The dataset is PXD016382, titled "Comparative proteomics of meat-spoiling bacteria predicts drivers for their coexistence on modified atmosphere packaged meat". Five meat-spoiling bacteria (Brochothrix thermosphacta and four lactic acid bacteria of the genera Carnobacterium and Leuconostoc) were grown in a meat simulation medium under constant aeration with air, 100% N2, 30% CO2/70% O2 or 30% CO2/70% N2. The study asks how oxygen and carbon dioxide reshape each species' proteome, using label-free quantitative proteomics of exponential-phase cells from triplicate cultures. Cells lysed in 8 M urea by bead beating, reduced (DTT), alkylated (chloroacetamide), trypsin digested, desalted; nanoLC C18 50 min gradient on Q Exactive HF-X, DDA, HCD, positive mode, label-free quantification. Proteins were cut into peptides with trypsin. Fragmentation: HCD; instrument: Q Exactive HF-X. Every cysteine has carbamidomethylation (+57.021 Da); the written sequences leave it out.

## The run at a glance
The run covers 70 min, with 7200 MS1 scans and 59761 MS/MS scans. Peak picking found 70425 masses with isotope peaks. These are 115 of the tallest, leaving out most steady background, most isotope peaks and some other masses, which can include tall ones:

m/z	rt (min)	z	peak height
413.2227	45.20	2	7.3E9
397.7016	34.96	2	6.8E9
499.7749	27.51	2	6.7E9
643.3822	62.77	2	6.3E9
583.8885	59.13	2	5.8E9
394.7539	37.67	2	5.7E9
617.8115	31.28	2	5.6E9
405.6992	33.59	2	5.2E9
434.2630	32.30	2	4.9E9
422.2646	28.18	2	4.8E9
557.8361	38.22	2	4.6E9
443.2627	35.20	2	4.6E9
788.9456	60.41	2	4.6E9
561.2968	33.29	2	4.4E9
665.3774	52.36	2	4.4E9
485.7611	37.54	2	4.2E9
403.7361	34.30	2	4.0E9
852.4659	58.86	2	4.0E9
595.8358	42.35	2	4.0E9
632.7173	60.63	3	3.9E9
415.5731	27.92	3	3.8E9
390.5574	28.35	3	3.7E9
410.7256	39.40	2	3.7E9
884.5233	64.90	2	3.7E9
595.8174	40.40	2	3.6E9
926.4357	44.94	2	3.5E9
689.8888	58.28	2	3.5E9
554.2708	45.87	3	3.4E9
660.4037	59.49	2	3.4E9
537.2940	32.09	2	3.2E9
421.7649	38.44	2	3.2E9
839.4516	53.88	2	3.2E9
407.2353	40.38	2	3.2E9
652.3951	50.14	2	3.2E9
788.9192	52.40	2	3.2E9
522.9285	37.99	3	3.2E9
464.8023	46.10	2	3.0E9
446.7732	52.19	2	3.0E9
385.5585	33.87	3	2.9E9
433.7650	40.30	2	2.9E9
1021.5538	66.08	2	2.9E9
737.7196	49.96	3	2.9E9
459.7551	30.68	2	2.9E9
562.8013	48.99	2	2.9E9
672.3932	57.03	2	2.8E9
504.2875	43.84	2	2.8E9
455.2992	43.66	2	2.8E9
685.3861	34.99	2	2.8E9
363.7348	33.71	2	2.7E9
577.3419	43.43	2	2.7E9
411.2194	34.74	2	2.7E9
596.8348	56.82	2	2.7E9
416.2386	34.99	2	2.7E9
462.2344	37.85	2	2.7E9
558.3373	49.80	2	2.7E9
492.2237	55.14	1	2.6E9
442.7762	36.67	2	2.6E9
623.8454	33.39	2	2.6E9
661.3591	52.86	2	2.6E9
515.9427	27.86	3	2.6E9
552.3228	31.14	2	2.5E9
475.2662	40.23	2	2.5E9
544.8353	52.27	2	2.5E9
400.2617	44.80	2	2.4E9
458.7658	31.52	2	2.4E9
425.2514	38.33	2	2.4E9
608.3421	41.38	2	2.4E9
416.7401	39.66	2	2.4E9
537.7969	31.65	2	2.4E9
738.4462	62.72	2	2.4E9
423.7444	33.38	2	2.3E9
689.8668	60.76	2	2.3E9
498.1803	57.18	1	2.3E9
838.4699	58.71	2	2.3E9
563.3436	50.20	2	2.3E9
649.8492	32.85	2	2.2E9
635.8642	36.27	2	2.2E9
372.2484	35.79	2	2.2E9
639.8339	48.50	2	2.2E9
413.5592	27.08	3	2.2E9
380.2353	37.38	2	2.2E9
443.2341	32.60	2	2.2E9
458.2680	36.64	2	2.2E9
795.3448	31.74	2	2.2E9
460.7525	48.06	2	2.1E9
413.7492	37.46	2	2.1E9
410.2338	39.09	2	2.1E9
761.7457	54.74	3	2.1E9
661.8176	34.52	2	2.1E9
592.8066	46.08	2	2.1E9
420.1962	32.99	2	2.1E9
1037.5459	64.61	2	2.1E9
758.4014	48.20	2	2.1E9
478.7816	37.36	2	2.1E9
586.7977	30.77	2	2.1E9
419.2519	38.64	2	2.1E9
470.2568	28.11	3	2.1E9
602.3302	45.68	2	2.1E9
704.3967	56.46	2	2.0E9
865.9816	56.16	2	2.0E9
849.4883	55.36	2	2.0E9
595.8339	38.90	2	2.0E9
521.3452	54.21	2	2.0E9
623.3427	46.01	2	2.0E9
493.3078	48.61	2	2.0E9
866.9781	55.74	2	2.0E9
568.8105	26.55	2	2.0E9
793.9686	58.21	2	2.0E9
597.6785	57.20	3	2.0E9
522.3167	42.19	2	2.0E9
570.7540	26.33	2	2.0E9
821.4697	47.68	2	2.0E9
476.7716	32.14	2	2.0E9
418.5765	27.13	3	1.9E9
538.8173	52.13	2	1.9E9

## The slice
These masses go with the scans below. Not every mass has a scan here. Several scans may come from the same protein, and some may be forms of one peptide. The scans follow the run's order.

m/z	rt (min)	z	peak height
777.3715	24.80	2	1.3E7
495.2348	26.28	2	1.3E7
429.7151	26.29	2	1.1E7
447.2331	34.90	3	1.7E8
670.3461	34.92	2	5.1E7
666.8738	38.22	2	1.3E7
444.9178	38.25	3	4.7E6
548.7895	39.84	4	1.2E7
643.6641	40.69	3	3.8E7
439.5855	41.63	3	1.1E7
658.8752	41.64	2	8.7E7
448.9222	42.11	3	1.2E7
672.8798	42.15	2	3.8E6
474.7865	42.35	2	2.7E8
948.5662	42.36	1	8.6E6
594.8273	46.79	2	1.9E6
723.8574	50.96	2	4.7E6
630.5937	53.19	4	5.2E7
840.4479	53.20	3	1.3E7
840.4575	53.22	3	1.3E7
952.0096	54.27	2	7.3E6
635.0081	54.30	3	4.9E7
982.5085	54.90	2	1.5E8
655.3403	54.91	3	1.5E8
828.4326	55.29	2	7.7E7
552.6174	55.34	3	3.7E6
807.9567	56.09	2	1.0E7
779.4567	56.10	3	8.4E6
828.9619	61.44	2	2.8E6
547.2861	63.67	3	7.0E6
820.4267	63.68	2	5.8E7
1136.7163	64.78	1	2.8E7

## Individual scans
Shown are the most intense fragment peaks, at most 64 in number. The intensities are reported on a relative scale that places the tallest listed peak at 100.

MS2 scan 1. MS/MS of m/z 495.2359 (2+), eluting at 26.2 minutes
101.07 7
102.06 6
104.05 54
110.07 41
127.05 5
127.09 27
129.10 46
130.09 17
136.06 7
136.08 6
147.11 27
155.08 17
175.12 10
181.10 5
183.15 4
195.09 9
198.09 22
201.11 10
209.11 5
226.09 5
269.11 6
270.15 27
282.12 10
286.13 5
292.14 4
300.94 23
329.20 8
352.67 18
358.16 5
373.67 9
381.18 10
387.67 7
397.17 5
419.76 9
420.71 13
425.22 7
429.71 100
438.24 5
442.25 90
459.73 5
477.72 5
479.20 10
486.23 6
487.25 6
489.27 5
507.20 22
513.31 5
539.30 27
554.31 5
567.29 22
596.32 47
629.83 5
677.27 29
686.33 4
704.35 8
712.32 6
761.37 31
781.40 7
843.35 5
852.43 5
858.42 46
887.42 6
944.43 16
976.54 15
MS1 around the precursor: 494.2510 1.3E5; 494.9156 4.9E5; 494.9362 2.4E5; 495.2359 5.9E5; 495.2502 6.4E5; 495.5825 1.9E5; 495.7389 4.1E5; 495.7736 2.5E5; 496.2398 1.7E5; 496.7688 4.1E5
Leading candidate: MPGHGFSEK 98%
Source protein: Glycerol-3-phosphate dehydrogenase (glpD, A0A2X0PVG8)
Fragment annotation: 147.11 y1; 567.29 y5; 704.35 y6; 352.67 y6^2; 761.37 y7; 381.18 y7^2; 858.42 y8; 429.71 y8^2; 286.13 b3; 843.35 b8; 129.10 y1-H2O; 130.09 y1-NH3; 686.33 y6-H2O; 420.71 y8-H2O^2; 201.11 a2; 486.23 parent-H2O^2; 127.09 int(PG-CO); 155.08 int(PG); 195.09 int(GH); 102.06 imm E; 104.05 imm M; 110.07 imm H

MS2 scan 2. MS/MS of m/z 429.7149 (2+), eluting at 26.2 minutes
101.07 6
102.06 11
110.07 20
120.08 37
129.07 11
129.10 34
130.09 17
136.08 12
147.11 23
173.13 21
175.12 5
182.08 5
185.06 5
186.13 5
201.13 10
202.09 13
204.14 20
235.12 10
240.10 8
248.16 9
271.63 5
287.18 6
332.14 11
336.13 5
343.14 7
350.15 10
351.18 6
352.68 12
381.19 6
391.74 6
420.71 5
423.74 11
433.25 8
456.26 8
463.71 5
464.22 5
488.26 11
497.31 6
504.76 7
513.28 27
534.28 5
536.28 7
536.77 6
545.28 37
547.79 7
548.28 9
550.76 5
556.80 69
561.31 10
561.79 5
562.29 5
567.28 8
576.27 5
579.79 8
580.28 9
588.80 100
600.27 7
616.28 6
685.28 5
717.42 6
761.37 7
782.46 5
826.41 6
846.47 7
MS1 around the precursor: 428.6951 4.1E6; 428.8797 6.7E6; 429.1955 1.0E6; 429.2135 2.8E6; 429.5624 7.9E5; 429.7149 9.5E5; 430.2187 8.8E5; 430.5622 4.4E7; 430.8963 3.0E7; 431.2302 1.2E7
Against scan 1, this peptide measures about 131.04 Da lighter. The two peak together, so the shorter may have broken off the longer in the ion source. Recurring here: scan 1's y1, y5, y6^2, y7 and y7^2.
Leading candidate: PGHGFSEK 80%
Source protein: Glycerol-3-phosphate dehydrogenase (glpD, A0A2X0PVG8), if the peptide is right
Fragment annotation: 147.11 y1; 567.28 y5; 352.68 y6^2; 761.37 y7; 381.19 y7^2; 129.10 y1-H2O; 130.09 y1-NH3; 420.71 parent-H2O^2; 102.06 imm E; 110.07 imm H; 120.08 imm F

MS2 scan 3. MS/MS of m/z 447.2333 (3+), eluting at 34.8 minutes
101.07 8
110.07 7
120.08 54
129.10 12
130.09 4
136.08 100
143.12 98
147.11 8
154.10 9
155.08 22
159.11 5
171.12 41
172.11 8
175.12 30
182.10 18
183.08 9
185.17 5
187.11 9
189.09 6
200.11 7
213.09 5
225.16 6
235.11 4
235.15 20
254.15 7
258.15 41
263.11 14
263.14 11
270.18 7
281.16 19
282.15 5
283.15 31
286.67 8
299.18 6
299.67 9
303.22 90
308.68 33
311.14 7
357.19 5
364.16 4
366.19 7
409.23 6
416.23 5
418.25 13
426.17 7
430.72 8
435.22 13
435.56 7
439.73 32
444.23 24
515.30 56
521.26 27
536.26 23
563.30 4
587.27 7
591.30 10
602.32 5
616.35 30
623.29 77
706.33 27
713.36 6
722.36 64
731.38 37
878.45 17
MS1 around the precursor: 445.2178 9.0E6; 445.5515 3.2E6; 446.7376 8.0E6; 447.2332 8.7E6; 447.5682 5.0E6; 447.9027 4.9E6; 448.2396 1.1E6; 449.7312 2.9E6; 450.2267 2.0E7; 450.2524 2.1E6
Leading candidate: QAVYFDTPDKR 99%
Source protein: Glycerol-3-phosphate dehydrogenase (glpD, A0A2X0PVG8)
Fragment annotation: 175.12 y1; 303.22 y2; 418.25 y3; 515.30 y4; 258.15 y4^2; 616.35 y5; 308.68 y5^2; 731.38 y6; 366.19 y6^2; 878.45 y7; 439.73 y7^2; 521.26 y8^2; 200.11 b2; 299.18 b3; 299.67 y5-H2O^2; 713.36 y6-H2O; 357.19 y6-H2O^2; 430.72 y7-H2O^2; 182.10 b2-H2O; 183.08 b2-NH3; 281.16 b3-H2O; 282.15 b3-NH3; 444.23 b4-H2O; 591.30 b5-H2O; 706.33 b6-H2O; 101.07 a1; 172.11 a2; 213.09 int(PD); 235.11 int(FD-CO); 235.15 int(VY-CO); 263.11 int(FD); 263.14 int(VY); 283.15 int(YF-CO); 311.14 int(YF); 364.16 int(FDT); 426.17 int(YFD); 120.08 imm F; 136.08 imm Y
Likely co-fragmented peptide: GIVSTMER, 2+, precursor 446.74. Ions: 171.12 b2; 270.18 b3; 536.26 y4; 623.29 y5; 722.36 y6

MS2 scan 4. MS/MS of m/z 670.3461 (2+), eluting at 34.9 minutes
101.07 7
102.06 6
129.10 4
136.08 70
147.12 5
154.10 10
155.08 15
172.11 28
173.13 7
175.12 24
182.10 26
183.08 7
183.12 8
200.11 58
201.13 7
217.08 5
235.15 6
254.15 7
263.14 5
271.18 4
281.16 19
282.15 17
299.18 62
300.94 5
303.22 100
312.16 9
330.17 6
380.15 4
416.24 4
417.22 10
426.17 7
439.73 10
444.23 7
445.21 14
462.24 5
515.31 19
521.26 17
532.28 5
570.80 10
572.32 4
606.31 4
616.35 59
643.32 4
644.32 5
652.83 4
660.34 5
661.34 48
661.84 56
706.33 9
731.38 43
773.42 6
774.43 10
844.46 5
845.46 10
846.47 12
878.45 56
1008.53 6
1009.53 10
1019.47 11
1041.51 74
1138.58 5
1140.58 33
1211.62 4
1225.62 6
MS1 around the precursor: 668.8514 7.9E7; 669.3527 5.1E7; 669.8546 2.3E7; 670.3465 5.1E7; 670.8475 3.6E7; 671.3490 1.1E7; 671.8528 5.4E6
The same neutral mass as scan 3, in a different charge state and at about the same time. Recurring here: scan 3's y1, y2, y4, y5, y6, y7, y7^2 and y8^2.
Leading candidate: QAVYFDTPDKR 99%
Source protein: Glycerol-3-phosphate dehydrogenase (glpD, A0A2X0PVG8)
Fragment annotation: 175.12 y1; 303.22 y2; 515.31 y4; 616.35 y5; 731.38 y6; 878.45 y7; 439.73 y7^2; 1041.51 y8; 521.26 y8^2; 1140.58 y9; 570.80 y9^2; 1211.62 y10; 606.31 y10^2; 200.11 b2; 299.18 b3; 462.24 b4; 182.10 b2-H2O; 183.08 b2-NH3; 281.16 b3-H2O; 282.15 b3-NH3; 444.23 b4-H2O; 445.21 b4-NH3; 706.33 b6-H2O; 1019.47 b9-H2O; 101.07 a1; 172.11 a2; 271.18 a3; 661.34 parent-H2O^2; 661.84 parent-NH3^2; 217.08 int(DT); 235.15 int(VY-CO); 263.14 int(VY); 426.17 int(YFD); 136.08 imm Y
Likely co-fragmented peptide: LSEYALQQQEK, 2+, precursor 668.85. Ions: 147.12 y1; 201.13 b2; 330.17 b3; 532.28 y4; 660.34 y5; 773.42 y6; 844.46 y7

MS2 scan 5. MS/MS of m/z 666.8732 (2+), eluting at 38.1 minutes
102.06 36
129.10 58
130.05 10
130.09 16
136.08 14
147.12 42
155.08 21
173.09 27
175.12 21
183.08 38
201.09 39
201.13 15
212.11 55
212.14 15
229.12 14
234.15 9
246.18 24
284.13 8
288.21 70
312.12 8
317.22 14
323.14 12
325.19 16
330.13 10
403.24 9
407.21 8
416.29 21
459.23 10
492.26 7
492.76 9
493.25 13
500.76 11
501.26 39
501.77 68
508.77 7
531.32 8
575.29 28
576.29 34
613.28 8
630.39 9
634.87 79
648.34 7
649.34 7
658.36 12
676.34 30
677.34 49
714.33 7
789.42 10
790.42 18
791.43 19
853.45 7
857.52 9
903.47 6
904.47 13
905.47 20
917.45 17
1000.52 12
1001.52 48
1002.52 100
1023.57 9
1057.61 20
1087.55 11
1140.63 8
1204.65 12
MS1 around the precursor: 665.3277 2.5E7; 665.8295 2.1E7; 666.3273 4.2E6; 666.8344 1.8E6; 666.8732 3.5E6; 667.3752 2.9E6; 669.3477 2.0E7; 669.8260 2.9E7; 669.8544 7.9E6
Leading candidate: KM[Oxidation]AENIVDVAVK 99%
Source protein: Glycerol-3-phosphate dehydrogenase (glpD, A0A2X0PVG8)
Fragment annotation: 147.12 y1; 246.18 y2; 317.22 y3; 416.29 y4; 531.32 y5; 630.39 y6; 857.52 y8; 1057.61 y10; 1204.65 y11; 917.45 b8; 459.23 b8^2; 508.77 b9^2; 1087.55 b10; 129.10 y1-H2O; 130.09 y1-NH3; 212.14 b2-CH4SO; 853.45 b8-CH4SO; 1023.57 b10-CH4SO; 634.87 parent-CH4SO^2; 658.36 parent-NH3^2; 102.06 imm E
Likely co-fragmented peptide: EAEPNLTGDDIR, 2+, precursor 665.33. Ions: 175.12 y1; 201.09 b2; 288.21 y2; 330.13 b3; 403.24 y3; 575.29 y5; 676.34 y6; 789.42 y7; 903.47 y8; 1000.52 y9

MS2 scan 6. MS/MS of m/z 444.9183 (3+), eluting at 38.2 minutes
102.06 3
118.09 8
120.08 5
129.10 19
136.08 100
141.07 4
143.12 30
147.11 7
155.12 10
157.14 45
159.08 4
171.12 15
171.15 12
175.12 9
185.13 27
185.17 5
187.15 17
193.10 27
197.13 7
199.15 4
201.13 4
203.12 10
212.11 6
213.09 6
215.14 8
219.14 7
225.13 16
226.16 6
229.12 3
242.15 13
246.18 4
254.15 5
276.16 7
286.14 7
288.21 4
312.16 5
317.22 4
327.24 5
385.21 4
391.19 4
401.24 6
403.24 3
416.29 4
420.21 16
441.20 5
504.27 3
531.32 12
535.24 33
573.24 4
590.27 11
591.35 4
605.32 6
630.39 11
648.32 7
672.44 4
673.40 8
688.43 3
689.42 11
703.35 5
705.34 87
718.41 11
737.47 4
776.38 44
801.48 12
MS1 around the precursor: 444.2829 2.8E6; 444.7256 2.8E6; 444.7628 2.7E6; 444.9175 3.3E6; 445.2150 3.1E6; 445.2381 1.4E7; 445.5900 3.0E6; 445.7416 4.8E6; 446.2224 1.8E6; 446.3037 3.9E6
Same neutral mass as scan 5, in a different charge state and at about the same time. Recurring here: that scan's y1, y2, y3, y4, y5 and y6.
Leading candidate: KM[Oxidation]AENIVDVAVK 90%
Source protein: Glycerol-3-phosphate dehydrogenase (glpD, A0A2X0PVG8)
Fragment annotation: 147.11 y1; 246.18 y2; 317.22 y3; 416.29 y4; 531.32 y5; 630.39 y6; 590.27 b5; 703.35 b6; 129.10 y1-H2O; 573.24 b5-NH3; 102.06 imm E
Likely co-fragmented peptide: LAGIDMNR, 2+, precursor 445.24. Ions: 175.12 y1; 185.13 b2; 242.15 b3; 420.21 y3; 535.24 y4; 648.32 y5; 705.34 y6; 776.38 y7

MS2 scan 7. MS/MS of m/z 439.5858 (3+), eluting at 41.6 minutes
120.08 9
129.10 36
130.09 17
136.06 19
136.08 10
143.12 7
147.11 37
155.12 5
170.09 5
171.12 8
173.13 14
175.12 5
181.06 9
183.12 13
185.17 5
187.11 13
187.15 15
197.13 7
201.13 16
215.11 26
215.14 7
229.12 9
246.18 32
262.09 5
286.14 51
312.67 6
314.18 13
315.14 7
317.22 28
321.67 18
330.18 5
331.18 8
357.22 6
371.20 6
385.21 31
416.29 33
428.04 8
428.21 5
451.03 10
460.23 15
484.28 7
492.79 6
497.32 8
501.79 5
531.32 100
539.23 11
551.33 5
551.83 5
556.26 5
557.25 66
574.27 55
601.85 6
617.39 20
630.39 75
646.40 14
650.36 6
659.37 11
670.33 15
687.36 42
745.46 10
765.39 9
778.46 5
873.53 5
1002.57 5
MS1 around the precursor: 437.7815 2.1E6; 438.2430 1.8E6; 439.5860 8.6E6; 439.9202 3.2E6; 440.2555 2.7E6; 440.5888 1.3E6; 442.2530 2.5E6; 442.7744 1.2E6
Compared with scan 5, the neutral mass is about 16.00 Da lighter. The peaks in common include that scan's y1, y2, y3, y4, y5 and y6.
Leading candidate: KMAENIVDVAVK 99%
Source protein: Glycerol-3-phosphate dehydrogenase (glpD, A0A2X0PVG8)
Fragment annotation: 147.11 y1; 246.18 y2; 317.22 y3; 416.29 y4; 531.32 y5; 630.39 y6; 331.18 b3; 460.23 b4; 574.27 b5; 687.36 b6; 129.10 y1-H2O; 130.09 y1-NH3; 556.26 b5-H2O; 557.25 b5-NH3; 670.33 b6-NH3; 659.37 a6; 143.12 int(VA-CO); 171.12 int(VA); 187.11 int(VD-CO); 215.11 int(VD); 286.14 int(DVA); 314.18 int(VDV); 315.14 int(AEN); 385.21 int(VDVA)

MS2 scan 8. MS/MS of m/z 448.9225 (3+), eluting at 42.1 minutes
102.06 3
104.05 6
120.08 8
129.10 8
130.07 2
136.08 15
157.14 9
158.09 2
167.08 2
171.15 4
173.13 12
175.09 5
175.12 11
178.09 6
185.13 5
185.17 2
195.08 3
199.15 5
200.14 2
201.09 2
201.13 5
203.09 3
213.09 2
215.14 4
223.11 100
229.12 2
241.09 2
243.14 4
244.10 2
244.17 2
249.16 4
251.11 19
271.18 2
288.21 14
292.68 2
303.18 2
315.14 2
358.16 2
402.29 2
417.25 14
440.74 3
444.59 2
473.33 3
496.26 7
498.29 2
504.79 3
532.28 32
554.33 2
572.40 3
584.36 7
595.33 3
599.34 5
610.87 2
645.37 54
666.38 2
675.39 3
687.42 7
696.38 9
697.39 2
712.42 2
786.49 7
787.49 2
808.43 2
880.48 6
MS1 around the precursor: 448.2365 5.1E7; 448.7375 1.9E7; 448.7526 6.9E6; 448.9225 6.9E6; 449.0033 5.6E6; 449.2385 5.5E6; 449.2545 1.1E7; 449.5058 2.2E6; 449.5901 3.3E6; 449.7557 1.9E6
Leading candidate: MAENIVDVAVKR 90%
Source protein: Glycerol-3-phosphate dehydrogenase (glpD, A0A2X0PVG8)
Fragment annotation: 175.12 y1; 402.29 y3; 473.33 y4; 572.40 y5; 687.42 y6; 786.49 y7; 203.09 b2; 158.09 y1-NH3; 175.09 a2; 102.06 imm E; 104.05 imm M

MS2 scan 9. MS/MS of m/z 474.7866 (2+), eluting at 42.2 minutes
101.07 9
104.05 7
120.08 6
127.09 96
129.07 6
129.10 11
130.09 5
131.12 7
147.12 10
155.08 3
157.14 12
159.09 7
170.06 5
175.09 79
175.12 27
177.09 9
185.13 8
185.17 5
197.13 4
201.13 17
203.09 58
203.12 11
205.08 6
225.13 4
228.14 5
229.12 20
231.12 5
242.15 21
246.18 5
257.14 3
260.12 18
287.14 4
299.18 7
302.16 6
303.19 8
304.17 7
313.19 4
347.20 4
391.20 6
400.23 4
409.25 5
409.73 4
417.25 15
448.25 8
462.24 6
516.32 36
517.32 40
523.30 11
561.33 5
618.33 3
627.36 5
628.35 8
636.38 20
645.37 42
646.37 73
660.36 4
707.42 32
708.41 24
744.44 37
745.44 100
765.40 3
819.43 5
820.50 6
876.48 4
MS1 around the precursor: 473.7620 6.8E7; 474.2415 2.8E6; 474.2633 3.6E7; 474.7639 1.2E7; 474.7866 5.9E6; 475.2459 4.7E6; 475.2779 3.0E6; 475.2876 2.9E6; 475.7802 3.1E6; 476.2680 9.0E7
Leading candidate: GALAINYVK 90%
Source protein: Glycerol-3-phosphate dehydrogenase (glpD, A0A2X0PVG8)
Fragment annotation: 147.12 y1; 246.18 y2; 409.25 y3; 523.30 y4; 636.38 y5; 707.42 y6; 820.50 y7; 129.07 b2; 242.15 b3; 313.19 b4; 129.10 y1-H2O; 130.09 y1-NH3; 101.07 a2
Likely co-fragmented peptide: AMVEVLER, 2+, precursor 473.76. Ions: 175.12 y1; 203.09 b2; 304.17 y2; 417.25 y3; 516.32 y4; 645.37 y5; 744.44 y6

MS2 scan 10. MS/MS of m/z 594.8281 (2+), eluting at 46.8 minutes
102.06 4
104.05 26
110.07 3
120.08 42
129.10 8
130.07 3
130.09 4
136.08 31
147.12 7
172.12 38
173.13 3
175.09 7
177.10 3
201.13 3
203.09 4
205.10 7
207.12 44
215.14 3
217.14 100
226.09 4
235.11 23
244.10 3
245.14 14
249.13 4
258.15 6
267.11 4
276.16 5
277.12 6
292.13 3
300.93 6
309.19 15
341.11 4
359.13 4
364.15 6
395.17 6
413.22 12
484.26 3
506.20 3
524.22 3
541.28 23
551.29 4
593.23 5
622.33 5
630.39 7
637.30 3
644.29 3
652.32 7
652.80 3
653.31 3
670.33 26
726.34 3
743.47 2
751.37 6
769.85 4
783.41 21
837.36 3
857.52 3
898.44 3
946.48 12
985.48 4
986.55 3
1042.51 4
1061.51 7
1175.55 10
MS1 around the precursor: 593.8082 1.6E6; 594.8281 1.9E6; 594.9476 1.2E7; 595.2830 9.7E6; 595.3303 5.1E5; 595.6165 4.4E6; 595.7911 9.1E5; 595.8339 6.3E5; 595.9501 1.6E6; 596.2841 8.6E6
Compared with scan 7, this peptide measures about 128.09 Da lighter. Shared peaks include scan 7's y1 and y6. Shifted by that mass: scan 7's b3 to 203.09 (b2 here).
Leading candidate: MAENIVDVAVK 90%
Source protein: Glycerol-3-phosphate dehydrogenase (glpD, A0A2X0PVG8)
Fragment annotation: 147.12 y1; 630.39 y6; 743.47 y7; 857.52 y8; 986.55 y9; 203.09 b2; 1042.51 b10; 129.10 y1-H2O; 130.09 y1-NH3; 175.09 a2; 102.06 imm E; 104.05 imm M
Likely co-fragmented peptide: MISFENDYLEGAHEK, 3+, precursor 594.95. Ions: 245.14 b2; 484.26 y4; 541.28 y5; 670.33 y6; 783.41 y7; 837.36 b7; 946.48 y8; 1061.51 y9; 1175.55 y10

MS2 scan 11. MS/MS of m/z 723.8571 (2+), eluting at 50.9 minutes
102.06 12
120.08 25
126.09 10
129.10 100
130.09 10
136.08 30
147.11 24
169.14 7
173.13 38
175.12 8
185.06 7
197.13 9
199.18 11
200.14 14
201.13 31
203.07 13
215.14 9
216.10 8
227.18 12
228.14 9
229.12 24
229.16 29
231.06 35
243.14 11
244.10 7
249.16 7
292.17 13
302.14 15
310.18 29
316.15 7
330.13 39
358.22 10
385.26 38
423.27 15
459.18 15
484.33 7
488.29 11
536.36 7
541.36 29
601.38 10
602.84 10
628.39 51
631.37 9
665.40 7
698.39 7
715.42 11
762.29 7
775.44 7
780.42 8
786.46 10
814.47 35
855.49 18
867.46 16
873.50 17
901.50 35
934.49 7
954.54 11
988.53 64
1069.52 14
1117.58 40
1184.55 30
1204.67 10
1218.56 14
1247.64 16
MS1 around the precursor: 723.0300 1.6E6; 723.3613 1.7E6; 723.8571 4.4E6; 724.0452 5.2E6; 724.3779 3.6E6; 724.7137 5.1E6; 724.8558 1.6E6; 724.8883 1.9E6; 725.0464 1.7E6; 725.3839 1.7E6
Leading candidate: DDVESSWSGVRPL 99%
Source protein: Glycerol-3-phosphate dehydrogenase (glpD, A0A2X0PVG8)
Fragment annotation: 229.16 y2; 385.26 y3; 484.33 y4; 541.36 y5; 628.39 y6; 814.47 y7; 901.50 y8; 988.53 y9; 1117.58 y10; 231.06 b2; 330.13 b3; 459.18 b4; 1218.56 b11; 203.07 a2; 302.14 a3; 316.15 int(VES); 102.06 imm E

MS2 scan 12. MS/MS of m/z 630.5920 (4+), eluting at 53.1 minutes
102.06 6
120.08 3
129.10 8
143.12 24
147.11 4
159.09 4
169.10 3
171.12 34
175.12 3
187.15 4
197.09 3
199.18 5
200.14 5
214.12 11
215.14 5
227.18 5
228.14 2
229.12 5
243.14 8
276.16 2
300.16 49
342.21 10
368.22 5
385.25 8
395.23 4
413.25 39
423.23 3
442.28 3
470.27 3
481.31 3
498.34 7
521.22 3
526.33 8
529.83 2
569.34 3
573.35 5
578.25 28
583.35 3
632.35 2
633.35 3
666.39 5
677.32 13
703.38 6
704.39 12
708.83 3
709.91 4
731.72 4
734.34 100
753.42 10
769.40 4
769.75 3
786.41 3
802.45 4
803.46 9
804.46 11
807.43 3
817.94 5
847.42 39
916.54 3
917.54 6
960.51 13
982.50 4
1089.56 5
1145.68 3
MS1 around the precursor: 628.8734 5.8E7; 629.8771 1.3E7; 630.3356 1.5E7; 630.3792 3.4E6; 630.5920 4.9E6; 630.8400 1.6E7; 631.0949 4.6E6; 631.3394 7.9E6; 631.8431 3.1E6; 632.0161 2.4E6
Leading candidate: VNITKDDVESSWSGVRPLIFEK 90%
Source protein: Glycerol-3-phosphate dehydrogenase (glpD, A0A2X0PVG8)
Fragment annotation: 147.11 y1; 276.16 y2; 423.23 y3; 529.83 y9^2; 1145.68 y10; 573.35 y10^2; 666.39 y11^2; 709.91 y12^2; 753.42 y13^2; 817.94 y14^2; 982.50 y17^2; 731.72 y19^3; 807.43 y21^3; 214.12 b2; 786.41 b7; 129.10 y1-H2O; 197.09 b2-NH3; 102.06 imm E; 120.08 imm F; 159.09 imm W

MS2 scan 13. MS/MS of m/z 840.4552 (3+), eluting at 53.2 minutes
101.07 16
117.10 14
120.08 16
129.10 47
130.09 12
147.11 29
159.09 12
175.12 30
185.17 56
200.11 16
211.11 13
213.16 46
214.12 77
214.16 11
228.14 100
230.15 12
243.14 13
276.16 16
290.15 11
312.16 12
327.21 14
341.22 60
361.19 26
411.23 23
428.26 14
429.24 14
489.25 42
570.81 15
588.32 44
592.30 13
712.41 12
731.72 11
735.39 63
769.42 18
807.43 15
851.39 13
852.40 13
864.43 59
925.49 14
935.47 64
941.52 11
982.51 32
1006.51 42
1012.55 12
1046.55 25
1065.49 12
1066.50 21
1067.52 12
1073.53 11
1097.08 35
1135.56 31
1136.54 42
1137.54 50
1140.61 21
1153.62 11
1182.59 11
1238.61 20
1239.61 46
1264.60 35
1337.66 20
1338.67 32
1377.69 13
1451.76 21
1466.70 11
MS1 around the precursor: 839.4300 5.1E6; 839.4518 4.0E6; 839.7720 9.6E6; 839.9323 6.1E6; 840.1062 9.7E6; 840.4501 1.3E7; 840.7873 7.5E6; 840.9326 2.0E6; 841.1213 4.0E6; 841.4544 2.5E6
Same neutral mass as scan 12, in a different charge state and at about the same time. The peaks in common include scan 12's b2, y1, y2, y17^2, y19^3 and y21^3.
Leading candidate: VNITKDDVESSWSGVRPLIFEK 90%
Source protein: Glycerol-3-phosphate dehydrogenase (glpD, A0A2X0PVG8)
Fragment annotation: 147.11 y1; 276.16 y2; 982.51 y17^2; 1046.55 y18^2; 1097.08 y19^2; 731.72 y19^3; 1153.62 y20^2; 769.42 y20^3; 807.43 y21^3; 214.12 b2; 327.21 b3; 428.26 b4; 129.10 y1-H2O; 130.09 y1-NH3; 411.23 b4-NH3; 120.08 imm F; 159.09 imm W

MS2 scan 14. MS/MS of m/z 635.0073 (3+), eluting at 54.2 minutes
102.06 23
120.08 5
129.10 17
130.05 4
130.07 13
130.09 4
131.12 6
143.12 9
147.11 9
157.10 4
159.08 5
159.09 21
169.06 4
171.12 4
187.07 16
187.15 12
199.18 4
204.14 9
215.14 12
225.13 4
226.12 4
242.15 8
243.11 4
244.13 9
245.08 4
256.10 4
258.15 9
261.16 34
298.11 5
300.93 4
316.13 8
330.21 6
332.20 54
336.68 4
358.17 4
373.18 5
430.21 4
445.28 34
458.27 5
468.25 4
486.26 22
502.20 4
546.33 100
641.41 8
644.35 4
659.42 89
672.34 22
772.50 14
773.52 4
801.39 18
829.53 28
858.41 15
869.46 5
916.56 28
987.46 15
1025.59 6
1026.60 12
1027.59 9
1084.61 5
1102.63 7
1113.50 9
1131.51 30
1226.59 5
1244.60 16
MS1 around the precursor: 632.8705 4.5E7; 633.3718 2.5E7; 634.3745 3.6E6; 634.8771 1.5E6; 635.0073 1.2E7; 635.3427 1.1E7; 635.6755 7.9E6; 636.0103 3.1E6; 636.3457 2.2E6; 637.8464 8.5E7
Leading candidate: KDEIWEGESGLLTIAGGK 99%
Source protein: Glycerol-3-phosphate dehydrogenase (glpD, A0A2X0PVG8)
Fragment annotation: 147.11 y1; 204.14 y2; 261.16 y3; 332.20 y4; 445.28 y5; 546.33 y6; 659.42 y7; 330.21 y7^2; 772.50 y8; 829.53 y9; 916.56 y10; 1102.63 y12; 244.13 b2; 373.18 b3; 486.26 b4; 672.34 b5; 336.68 b5^2; 801.39 b6; 858.41 b7; 987.46 b8; 1131.51 b10; 1244.60 b11; 129.10 y1-H2O; 130.09 y1-NH3; 641.41 y7-H2O; 1027.59 y11-H2O; 1084.61 y12-H2O; 226.12 b2-H2O; 468.25 b4-H2O; 1113.50 b10-H2O; 1226.59 b11-H2O; 458.27 a4; 644.35 a5; 143.12 int(GL-CO); 159.08 int(EG-CO); 169.06 int(EG-H2O); 171.12 int(GL); 187.07 int(EG); 187.15 int(LT-CO); 215.14 int(LT); 242.15 int(IAG); 245.08 int(DE); 258.15 int(SGL); 316.13 int(WE); 358.17 int(DEI); 502.20 int(WEGE); 102.06 imm E; 159.09 imm W

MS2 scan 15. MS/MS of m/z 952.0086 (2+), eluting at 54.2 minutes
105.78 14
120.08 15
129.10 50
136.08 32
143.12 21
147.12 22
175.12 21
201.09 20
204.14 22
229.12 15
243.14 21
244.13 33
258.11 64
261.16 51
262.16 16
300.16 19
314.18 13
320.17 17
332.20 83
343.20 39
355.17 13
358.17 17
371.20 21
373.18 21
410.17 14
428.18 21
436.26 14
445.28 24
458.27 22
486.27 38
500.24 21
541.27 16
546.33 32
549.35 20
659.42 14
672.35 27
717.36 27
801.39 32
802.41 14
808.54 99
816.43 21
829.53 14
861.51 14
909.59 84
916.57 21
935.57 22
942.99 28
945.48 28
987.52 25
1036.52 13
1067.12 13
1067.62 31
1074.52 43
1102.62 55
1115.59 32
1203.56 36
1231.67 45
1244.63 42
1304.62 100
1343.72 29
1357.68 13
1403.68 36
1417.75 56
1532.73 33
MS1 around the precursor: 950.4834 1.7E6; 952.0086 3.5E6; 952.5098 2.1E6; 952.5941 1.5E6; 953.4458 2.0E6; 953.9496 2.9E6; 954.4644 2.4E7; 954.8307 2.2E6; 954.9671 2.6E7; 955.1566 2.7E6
The same neutral mass as scan 14, at another charge and at about the same time. Shared peaks include scan 14's y3, y4, y5, y6, y7, y9, y10 and y12.
Leading candidate: KDEIWEGESGLLTIAGGK 99%
Source protein: Glycerol-3-phosphate dehydrogenase (glpD, A0A2X0PVG8)
Fragment annotation: 147.12 y1; 204.14 y2; 261.16 y3; 332.20 y4; 445.28 y5; 546.33 y6; 659.42 y7; 829.53 y9; 916.57 y10; 1102.62 y12; 1231.67 y13; 1417.75 y14; 244.13 b2; 373.18 b3; 486.27 b4; 672.35 b5; 801.39 b6; 1357.68 b12; 129.10 y1-H2O; 355.17 b3-H2O; 458.27 a4; 942.99 parent-H2O^2; 343.20 int(TIAG); 358.17 int(DEI)
Likely co-fragmented peptide: AEGIEVTEEEVNEEVAR, 2+, precursor 951.96. Ions: 175.12 y1; 201.09 b2; 258.11 b3; 371.20 b4; 500.24 b5; 717.36 y6; 816.43 y7; 945.48 y8; 1074.52 y9; 1203.56 y10; 1304.62 y11; 1403.68 y12; 1532.73 y13

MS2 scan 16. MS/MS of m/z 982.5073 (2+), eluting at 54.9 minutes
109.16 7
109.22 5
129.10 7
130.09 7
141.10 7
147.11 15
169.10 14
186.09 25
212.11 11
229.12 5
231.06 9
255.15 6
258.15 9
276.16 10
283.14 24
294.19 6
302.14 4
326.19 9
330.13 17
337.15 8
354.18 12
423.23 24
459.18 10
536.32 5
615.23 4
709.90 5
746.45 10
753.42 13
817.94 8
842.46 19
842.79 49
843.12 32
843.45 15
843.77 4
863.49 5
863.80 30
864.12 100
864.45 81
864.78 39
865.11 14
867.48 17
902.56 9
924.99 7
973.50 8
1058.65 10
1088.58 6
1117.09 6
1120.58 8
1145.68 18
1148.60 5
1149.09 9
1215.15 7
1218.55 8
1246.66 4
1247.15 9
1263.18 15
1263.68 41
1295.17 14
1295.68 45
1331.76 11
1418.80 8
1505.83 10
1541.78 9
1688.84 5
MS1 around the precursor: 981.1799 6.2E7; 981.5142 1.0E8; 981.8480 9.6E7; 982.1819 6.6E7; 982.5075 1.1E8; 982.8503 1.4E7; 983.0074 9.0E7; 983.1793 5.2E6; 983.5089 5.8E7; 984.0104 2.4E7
Against scan 11, this peptide measures about 517.30 Da heavier. The peaks in common include that scan's b2, b3, b4 and b11. Shifted by that mass: that scan's y2 to 746.45 (y6 here), y3 to 902.56 (y7 here), y5 to 1058.65 (y9 here), y6 to 1145.68 (y10 here), y7 to 1331.76 (y11 here).
Leading candidate: DDVESSWSGVRPLIFEK 99%
Source protein: Glycerol-3-phosphate dehydrogenase (glpD, A0A2X0PVG8)
Fragment annotation: 147.11 y1; 276.16 y2; 423.23 y3; 536.32 y4; 746.45 y6; 902.56 y7; 1058.65 y9; 1145.68 y10; 1331.76 y11; 1418.80 y12; 709.90 y12^2; 1505.83 y13; 753.42 y13^2; 817.94 y14^2; 867.48 y15^2; 924.99 y16^2; 231.06 b2; 330.13 b3; 459.18 b4; 1218.55 b11; 1541.78 b14; 1688.84 b15; 129.10 y1-H2O; 130.09 y1-NH3; 258.15 y2-H2O; 615.23 b6-H2O; 302.14 a3; 973.50 parent-H2O^2

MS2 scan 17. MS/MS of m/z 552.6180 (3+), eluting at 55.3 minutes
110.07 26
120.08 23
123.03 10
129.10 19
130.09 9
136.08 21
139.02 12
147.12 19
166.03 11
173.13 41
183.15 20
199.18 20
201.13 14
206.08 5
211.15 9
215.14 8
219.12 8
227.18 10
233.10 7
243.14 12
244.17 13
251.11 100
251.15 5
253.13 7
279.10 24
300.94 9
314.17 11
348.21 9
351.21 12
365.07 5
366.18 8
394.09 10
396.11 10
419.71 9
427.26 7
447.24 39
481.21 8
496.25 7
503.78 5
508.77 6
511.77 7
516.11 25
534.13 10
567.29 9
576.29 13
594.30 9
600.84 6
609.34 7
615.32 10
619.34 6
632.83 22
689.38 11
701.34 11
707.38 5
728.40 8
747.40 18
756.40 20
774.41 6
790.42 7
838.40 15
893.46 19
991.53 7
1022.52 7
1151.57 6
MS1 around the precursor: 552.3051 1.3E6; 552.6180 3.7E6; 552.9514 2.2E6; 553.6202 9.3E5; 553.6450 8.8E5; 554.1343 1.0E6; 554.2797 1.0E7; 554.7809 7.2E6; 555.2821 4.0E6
Leading candidate: DYIIEAIHYM[Oxidation]FPK 99%
Source protein: Glycerol-3-phosphate dehydrogenase (glpD, A0A2X0PVG8)
Fragment annotation: 147.12 y1; 244.17 y2; 701.34 y5; 838.40 y6; 419.71 y6^2; 1022.52 y8; 511.77 y8^2; 1151.57 y9; 576.29 y9^2; 632.83 y10^2; 689.38 y11^2; 279.10 b2; 129.10 y1-H2O; 130.09 y1-NH3; 774.41 y6-CH4SO; 567.29 y9-H2O^2; 600.84 y10-CH4SO^2; 251.11 a2; 314.17 int(IEA); 427.26 int(IIEA); 110.07 imm H; 120.08 imm F; 136.08 imm Y

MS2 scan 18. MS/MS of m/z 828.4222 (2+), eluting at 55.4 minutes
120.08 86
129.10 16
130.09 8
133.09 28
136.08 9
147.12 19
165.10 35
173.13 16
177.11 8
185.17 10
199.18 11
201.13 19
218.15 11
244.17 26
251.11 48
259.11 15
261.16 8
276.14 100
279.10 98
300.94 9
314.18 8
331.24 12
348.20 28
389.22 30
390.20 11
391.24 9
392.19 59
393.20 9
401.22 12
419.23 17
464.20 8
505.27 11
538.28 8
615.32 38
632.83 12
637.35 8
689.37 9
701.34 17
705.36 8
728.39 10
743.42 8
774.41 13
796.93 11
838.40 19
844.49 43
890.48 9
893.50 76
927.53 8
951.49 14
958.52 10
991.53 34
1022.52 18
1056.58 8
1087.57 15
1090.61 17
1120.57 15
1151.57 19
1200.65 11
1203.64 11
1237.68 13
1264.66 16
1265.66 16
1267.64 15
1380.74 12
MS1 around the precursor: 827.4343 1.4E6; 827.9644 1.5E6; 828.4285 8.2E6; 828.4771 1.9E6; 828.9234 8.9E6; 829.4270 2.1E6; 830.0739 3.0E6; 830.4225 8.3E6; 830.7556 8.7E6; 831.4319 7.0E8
The same neutral mass as scan 17, in a different charge state and at about the same time. The peaks in common include scan 17's y1, y2, y5, y6, y8, y9, y10^2 and y11^2.
Leading candidate: DYIIEAIHYM[Oxidation]FPK 99%
Source protein: Glycerol-3-phosphate dehydrogenase (glpD, A0A2X0PVG8)
Fragment annotation: 147.12 y1; 244.17 y2; 391.24 y3; 538.28 y4; 701.34 y5; 838.40 y6; 951.49 y7; 1022.52 y8; 1151.57 y9; 1264.66 y10; 632.83 y10^2; 689.37 y11^2; 279.10 b2; 392.19 b3; 505.27 b4; 705.36 b6; 129.10 y1-H2O; 130.09 y1-NH3; 637.35 y5-CH4SO; 774.41 y6-CH4SO; 958.52 y8-CH4SO; 1087.57 y9-CH4SO; 1200.65 y10-CH4SO; 251.11 a2; 314.18 int(IEA); 120.08 imm F; 136.08 imm Y
Likely co-fragmented peptide: SLFAFVTFKPQNEK, 2+, precursor 828.46. Ions: 201.13 b2; 348.20 b3; 390.20 y3; 419.23 b4; 615.32 y5; 743.42 y6; 890.48 y7; 991.53 y8; 1090.61 y9; 1237.68 y10

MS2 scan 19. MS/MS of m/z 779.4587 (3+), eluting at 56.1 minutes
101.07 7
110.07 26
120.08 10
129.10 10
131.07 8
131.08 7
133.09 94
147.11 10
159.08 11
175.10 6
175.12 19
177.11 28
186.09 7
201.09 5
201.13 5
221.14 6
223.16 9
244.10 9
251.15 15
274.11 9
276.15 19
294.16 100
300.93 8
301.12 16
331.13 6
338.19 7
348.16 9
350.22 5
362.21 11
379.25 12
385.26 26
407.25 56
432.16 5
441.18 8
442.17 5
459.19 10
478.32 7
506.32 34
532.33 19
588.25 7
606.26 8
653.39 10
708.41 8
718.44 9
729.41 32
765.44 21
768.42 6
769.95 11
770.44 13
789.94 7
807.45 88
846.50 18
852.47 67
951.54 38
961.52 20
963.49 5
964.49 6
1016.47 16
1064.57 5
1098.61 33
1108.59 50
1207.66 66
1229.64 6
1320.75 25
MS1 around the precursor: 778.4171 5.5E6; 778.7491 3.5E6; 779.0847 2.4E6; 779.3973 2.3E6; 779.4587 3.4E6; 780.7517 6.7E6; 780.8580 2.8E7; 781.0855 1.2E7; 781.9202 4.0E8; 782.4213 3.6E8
Leading candidate: [Gln->pyro-Glu]-QLRLTKGVHIVFDQSVFPLR 99%
Source protein: Glycerol-3-phosphate dehydrogenase (glpD, A0A2X0PVG8)
Fragment annotation: 175.12 y1; 385.26 y3; 532.33 y4; 718.44 y6; 846.50 y7; 961.52 y8; 1108.59 y9; 1207.66 y10; 1320.75 y11; 729.41 y12^2; 807.45 y14^2; 294.16 int(GVH); 350.22 int(VHI); 407.25 int(GVHI); 101.07 imm Q; 110.07 imm H; 120.08 imm F
Likely co-fragmented peptide: SADGQFVSGGSILYR, 2+, precursor 778.90. Ions: 159.08 b2; 274.11 b3; 331.13 b4; 338.19 y2; 459.19 b5; 606.26 b6; 765.44 y7; 852.47 y8; 951.54 y9; 1098.61 y10

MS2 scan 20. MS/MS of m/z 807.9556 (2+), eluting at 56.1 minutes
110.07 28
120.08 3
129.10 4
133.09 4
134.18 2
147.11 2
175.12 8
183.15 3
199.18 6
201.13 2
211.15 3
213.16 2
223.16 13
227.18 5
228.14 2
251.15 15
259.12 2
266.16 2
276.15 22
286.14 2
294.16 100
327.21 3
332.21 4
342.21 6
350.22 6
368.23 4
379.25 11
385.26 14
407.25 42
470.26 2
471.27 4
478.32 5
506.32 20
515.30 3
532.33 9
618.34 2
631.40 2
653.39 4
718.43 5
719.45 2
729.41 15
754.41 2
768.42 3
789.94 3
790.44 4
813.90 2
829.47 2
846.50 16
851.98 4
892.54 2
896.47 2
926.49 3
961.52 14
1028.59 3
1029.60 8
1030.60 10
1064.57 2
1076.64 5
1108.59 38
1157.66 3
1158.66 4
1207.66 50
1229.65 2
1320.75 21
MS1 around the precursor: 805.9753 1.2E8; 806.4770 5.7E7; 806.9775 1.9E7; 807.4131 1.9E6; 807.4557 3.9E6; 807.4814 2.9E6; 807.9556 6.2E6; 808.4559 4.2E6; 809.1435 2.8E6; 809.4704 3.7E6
Leading candidate: GVHIVFDQSVFPLR via the M+1 peak 99%
Source protein: Glycerol-3-phosphate dehydrogenase (glpD, A0A2X0PVG8)
Fragment annotation: 175.12 y1; 385.26 y3; 532.33 y4; 631.40 y5; 718.43 y6; 846.50 y7; 961.52 y8; 1108.59 y9; 1207.66 y10; 1320.75 y11; 729.41 y12^2; 294.16 b3; 407.25 b4; 506.32 b5; 653.39 b6; 768.42 b7; 896.47 b8; 1229.65 b11; 368.23 y3-NH3; 515.30 y4-NH3; 829.47 y7-NH3; 276.15 b3-H2O; 1064.57 b10-H2O; 129.10 a2; 266.16 a3; 379.25 a4; 478.32 a5; 183.15 int(PL-CO); 211.15 int(PL); 213.16 int(IV); 223.16 int(HI-CO); 251.15 int(HI); 350.22 int(VHI); 110.07 imm H; 120.08 imm F

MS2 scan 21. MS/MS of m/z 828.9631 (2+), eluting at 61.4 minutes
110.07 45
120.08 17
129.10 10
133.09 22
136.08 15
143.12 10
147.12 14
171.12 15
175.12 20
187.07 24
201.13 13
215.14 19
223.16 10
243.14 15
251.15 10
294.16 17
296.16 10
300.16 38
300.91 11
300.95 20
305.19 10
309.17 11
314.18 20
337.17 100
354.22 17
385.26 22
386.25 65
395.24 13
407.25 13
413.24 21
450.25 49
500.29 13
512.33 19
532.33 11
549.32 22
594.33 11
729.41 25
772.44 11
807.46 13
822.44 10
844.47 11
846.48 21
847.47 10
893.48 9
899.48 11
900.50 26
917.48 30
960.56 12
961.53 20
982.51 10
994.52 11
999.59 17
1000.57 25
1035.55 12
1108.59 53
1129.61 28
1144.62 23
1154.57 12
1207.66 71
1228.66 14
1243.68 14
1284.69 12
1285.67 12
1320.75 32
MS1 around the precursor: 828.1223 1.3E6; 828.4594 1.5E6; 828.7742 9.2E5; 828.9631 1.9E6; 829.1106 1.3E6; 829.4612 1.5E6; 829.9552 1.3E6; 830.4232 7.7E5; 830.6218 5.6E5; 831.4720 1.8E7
Relative to scan 19, this peptide measures about 679.44 Da lighter. Shared peaks include that scan's y1, y3, y4, y8, y9, y10, y11 and y12^2.
Leading candidate: [Carbamyl]-GVHIVFDQSVFPLR 85%
Source protein: Glycerol-3-phosphate dehydrogenase (glpD, A0A2X0PVG8)
Fragment annotation: 175.12 y1; 385.26 y3; 532.33 y4; 961.53 y8; 1108.59 y9; 1207.66 y10; 1320.75 y11; 729.41 y12^2; 337.17 b3; 450.25 b4; 549.32 b5; 309.17 a3; 110.07 imm H; 120.08 imm F

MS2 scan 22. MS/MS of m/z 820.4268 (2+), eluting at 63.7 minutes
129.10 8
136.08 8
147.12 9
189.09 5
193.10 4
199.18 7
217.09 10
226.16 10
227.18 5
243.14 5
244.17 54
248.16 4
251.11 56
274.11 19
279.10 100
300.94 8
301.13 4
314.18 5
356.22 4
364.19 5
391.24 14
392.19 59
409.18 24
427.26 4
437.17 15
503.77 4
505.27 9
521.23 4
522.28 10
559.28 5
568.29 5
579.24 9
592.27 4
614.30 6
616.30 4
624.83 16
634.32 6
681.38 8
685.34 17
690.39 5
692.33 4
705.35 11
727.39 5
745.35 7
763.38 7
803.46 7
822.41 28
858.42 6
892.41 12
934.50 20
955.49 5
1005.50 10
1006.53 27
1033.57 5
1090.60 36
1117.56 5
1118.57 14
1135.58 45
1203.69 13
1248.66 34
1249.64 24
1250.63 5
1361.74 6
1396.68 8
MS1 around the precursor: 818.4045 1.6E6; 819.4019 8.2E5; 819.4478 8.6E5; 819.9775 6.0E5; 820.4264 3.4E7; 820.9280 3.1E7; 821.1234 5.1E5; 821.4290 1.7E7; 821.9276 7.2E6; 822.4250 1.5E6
Relative to scan 18, this peptide measures about 15.99 Da lighter. Recurring here: scan 18's b2, b3, b4, b6, y1, y2 and y3. Moved by the same mass: scan 18's y4 to 522.28, y5 to 685.34, y6 to 822.41, y8 to 1006.53, y9 to 1135.58.
Leading candidate: DYIIEAIHYMFPK 99%
Source protein: Glycerol-3-phosphate dehydrogenase (glpD, A0A2X0PVG8)
Fragment annotation: 147.12 y1; 244.17 y2; 391.24 y3; 522.28 y4; 685.34 y5; 822.41 y6; 1006.53 y8; 503.77 y8^2; 1135.58 y9; 568.29 y9^2; 1248.66 y10; 624.83 y10^2; 1361.74 y11; 681.38 y11^2; 279.10 b2; 392.19 b3; 505.27 b4; 634.32 b5; 705.35 b6; 955.49 b8; 1118.57 b9; 1396.68 b11; 129.10 y1-H2O; 226.16 y2-H2O; 1117.56 y9-H2O; 559.28 y9-H2O^2; 616.30 b5-H2O; 251.11 a2; 364.19 a3; 199.18 int(II-CO); 227.18 int(II); 243.14 int(IE); 301.13 int(HY); 314.18 int(IEA); 356.22 int(IIE); 427.26 int(IIEA); 579.24 int(HYMF); 136.08 imm Y

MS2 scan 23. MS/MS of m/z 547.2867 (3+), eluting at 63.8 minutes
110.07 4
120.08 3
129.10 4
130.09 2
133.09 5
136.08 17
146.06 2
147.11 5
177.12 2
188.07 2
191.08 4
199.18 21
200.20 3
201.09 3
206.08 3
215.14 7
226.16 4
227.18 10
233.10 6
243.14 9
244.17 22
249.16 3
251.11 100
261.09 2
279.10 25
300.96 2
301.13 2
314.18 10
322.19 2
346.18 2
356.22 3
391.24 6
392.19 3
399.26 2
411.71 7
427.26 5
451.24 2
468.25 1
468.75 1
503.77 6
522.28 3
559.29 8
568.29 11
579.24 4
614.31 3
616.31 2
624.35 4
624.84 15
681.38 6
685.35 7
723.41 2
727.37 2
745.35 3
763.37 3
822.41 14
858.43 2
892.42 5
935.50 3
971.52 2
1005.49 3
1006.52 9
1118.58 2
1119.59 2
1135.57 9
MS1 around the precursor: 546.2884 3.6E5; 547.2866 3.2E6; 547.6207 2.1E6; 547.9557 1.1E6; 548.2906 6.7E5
Same neutral mass as scan 22, at another charge and at about the same time. Recurring here: that scan's y4, y5, y6, y8^2, y9, y9^2, y10^2 and y11^2.
Leading candidate: DYIIEAIHYMFPK 99%
Source protein: Glycerol-3-phosphate dehydrogenase (glpD, A0A2X0PVG8)
Fragment annotation: 147.11 y1; 244.17 y2; 391.24 y3; 522.28 y4; 685.35 y5; 822.41 y6; 411.71 y6^2; 935.50 y7; 468.25 y7^2; 503.77 y8^2; 1135.57 y9; 568.29 y9^2; 624.84 y10^2; 681.38 y11^2; 279.10 b2; 392.19 b3; 129.10 y1-H2O; 130.09 y1-NH3; 226.16 y2-H2O; 559.29 y9-H2O^2; 261.09 b2-H2O; 616.31 b5-H2O; 251.11 a2; 199.18 int(II-CO); 201.09 int(EA); 215.14 int(IE-CO); 227.18 int(II); 243.14 int(IE); 301.13 int(HY); 314.18 int(IEA); 322.19 int(AIH); 356.22 int(IIE); 427.26 int(IIEA); 451.24 int(EAIH); 579.24 int(HYMF); 110.07 imm H; 120.08 imm F; 136.08 imm Y; 468.75 y7^2 13C

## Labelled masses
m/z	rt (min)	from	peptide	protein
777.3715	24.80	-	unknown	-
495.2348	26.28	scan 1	MPGHGFSEK	glpD
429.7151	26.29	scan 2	PGHGFSEK (uncertain)	glpD, if the peptide is right
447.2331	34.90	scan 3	QAVYFDTPDKR	glpD
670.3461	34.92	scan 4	QAVYFDTPDKR	glpD
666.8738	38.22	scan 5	KM[Oxidation]AENIVDVAVK	glpD
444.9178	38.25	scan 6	KM[Oxidation]AENIVDVAVK	glpD
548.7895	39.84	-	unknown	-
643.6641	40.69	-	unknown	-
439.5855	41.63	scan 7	KMAENIVDVAVK	glpD
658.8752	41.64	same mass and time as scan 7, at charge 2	KMAENIVDVAVK	glpD
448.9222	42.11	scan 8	MAENIVDVAVKR	glpD
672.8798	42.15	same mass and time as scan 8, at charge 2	MAENIVDVAVKR	glpD
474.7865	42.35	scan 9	GALAINYVK	glpD
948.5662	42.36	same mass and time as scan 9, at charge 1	GALAINYVK	glpD
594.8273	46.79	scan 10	MAENIVDVAVK	glpD
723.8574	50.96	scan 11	DDVESSWSGVRPL	glpD
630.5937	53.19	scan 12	VNITKDDVESSWSGVRPLIFEK	glpD
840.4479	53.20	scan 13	VNITKDDVESSWSGVRPLIFEK	glpD
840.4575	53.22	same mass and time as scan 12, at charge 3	VNITKDDVESSWSGVRPLIFEK	glpD
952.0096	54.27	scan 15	KDEIWEGESGLLTIAGGK	glpD
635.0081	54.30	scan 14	KDEIWEGESGLLTIAGGK	glpD
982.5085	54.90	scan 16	DDVESSWSGVRPLIFEK	glpD
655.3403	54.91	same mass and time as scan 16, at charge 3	DDVESSWSGVRPLIFEK	glpD
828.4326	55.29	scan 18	DYIIEAIHYM[Oxidation]FPK	glpD
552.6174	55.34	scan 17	DYIIEAIHYM[Oxidation]FPK	glpD
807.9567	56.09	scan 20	GVHIVFDQSVFPLR via the M+1 peak	glpD
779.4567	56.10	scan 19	[Gln->pyro-Glu]-QLRLTKGVHIVFDQSVFPLR	glpD
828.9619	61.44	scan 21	[Carbamyl]-GVHIVFDQSVFPLR	glpD
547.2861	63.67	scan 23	DYIIEAIHYMFPK	glpD
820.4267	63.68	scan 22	DYIIEAIHYMFPK	glpD
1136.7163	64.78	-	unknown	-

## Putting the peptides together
- Scans 1, 3, 4, 5, 6, 7, 8, 9, 10, 11, 12, 13, 14, 15, 16, 17, 18, 19, 20, 21, 22 and 23: 13 peptides of Glycerol-3-phosphate dehydrogenase (glpD, A0A2X0PVG8). These scans cover residues 187-195, 250-280, 315-349, 359-376 and 382-403 of its 550 residues. Scan 2 may belong here too.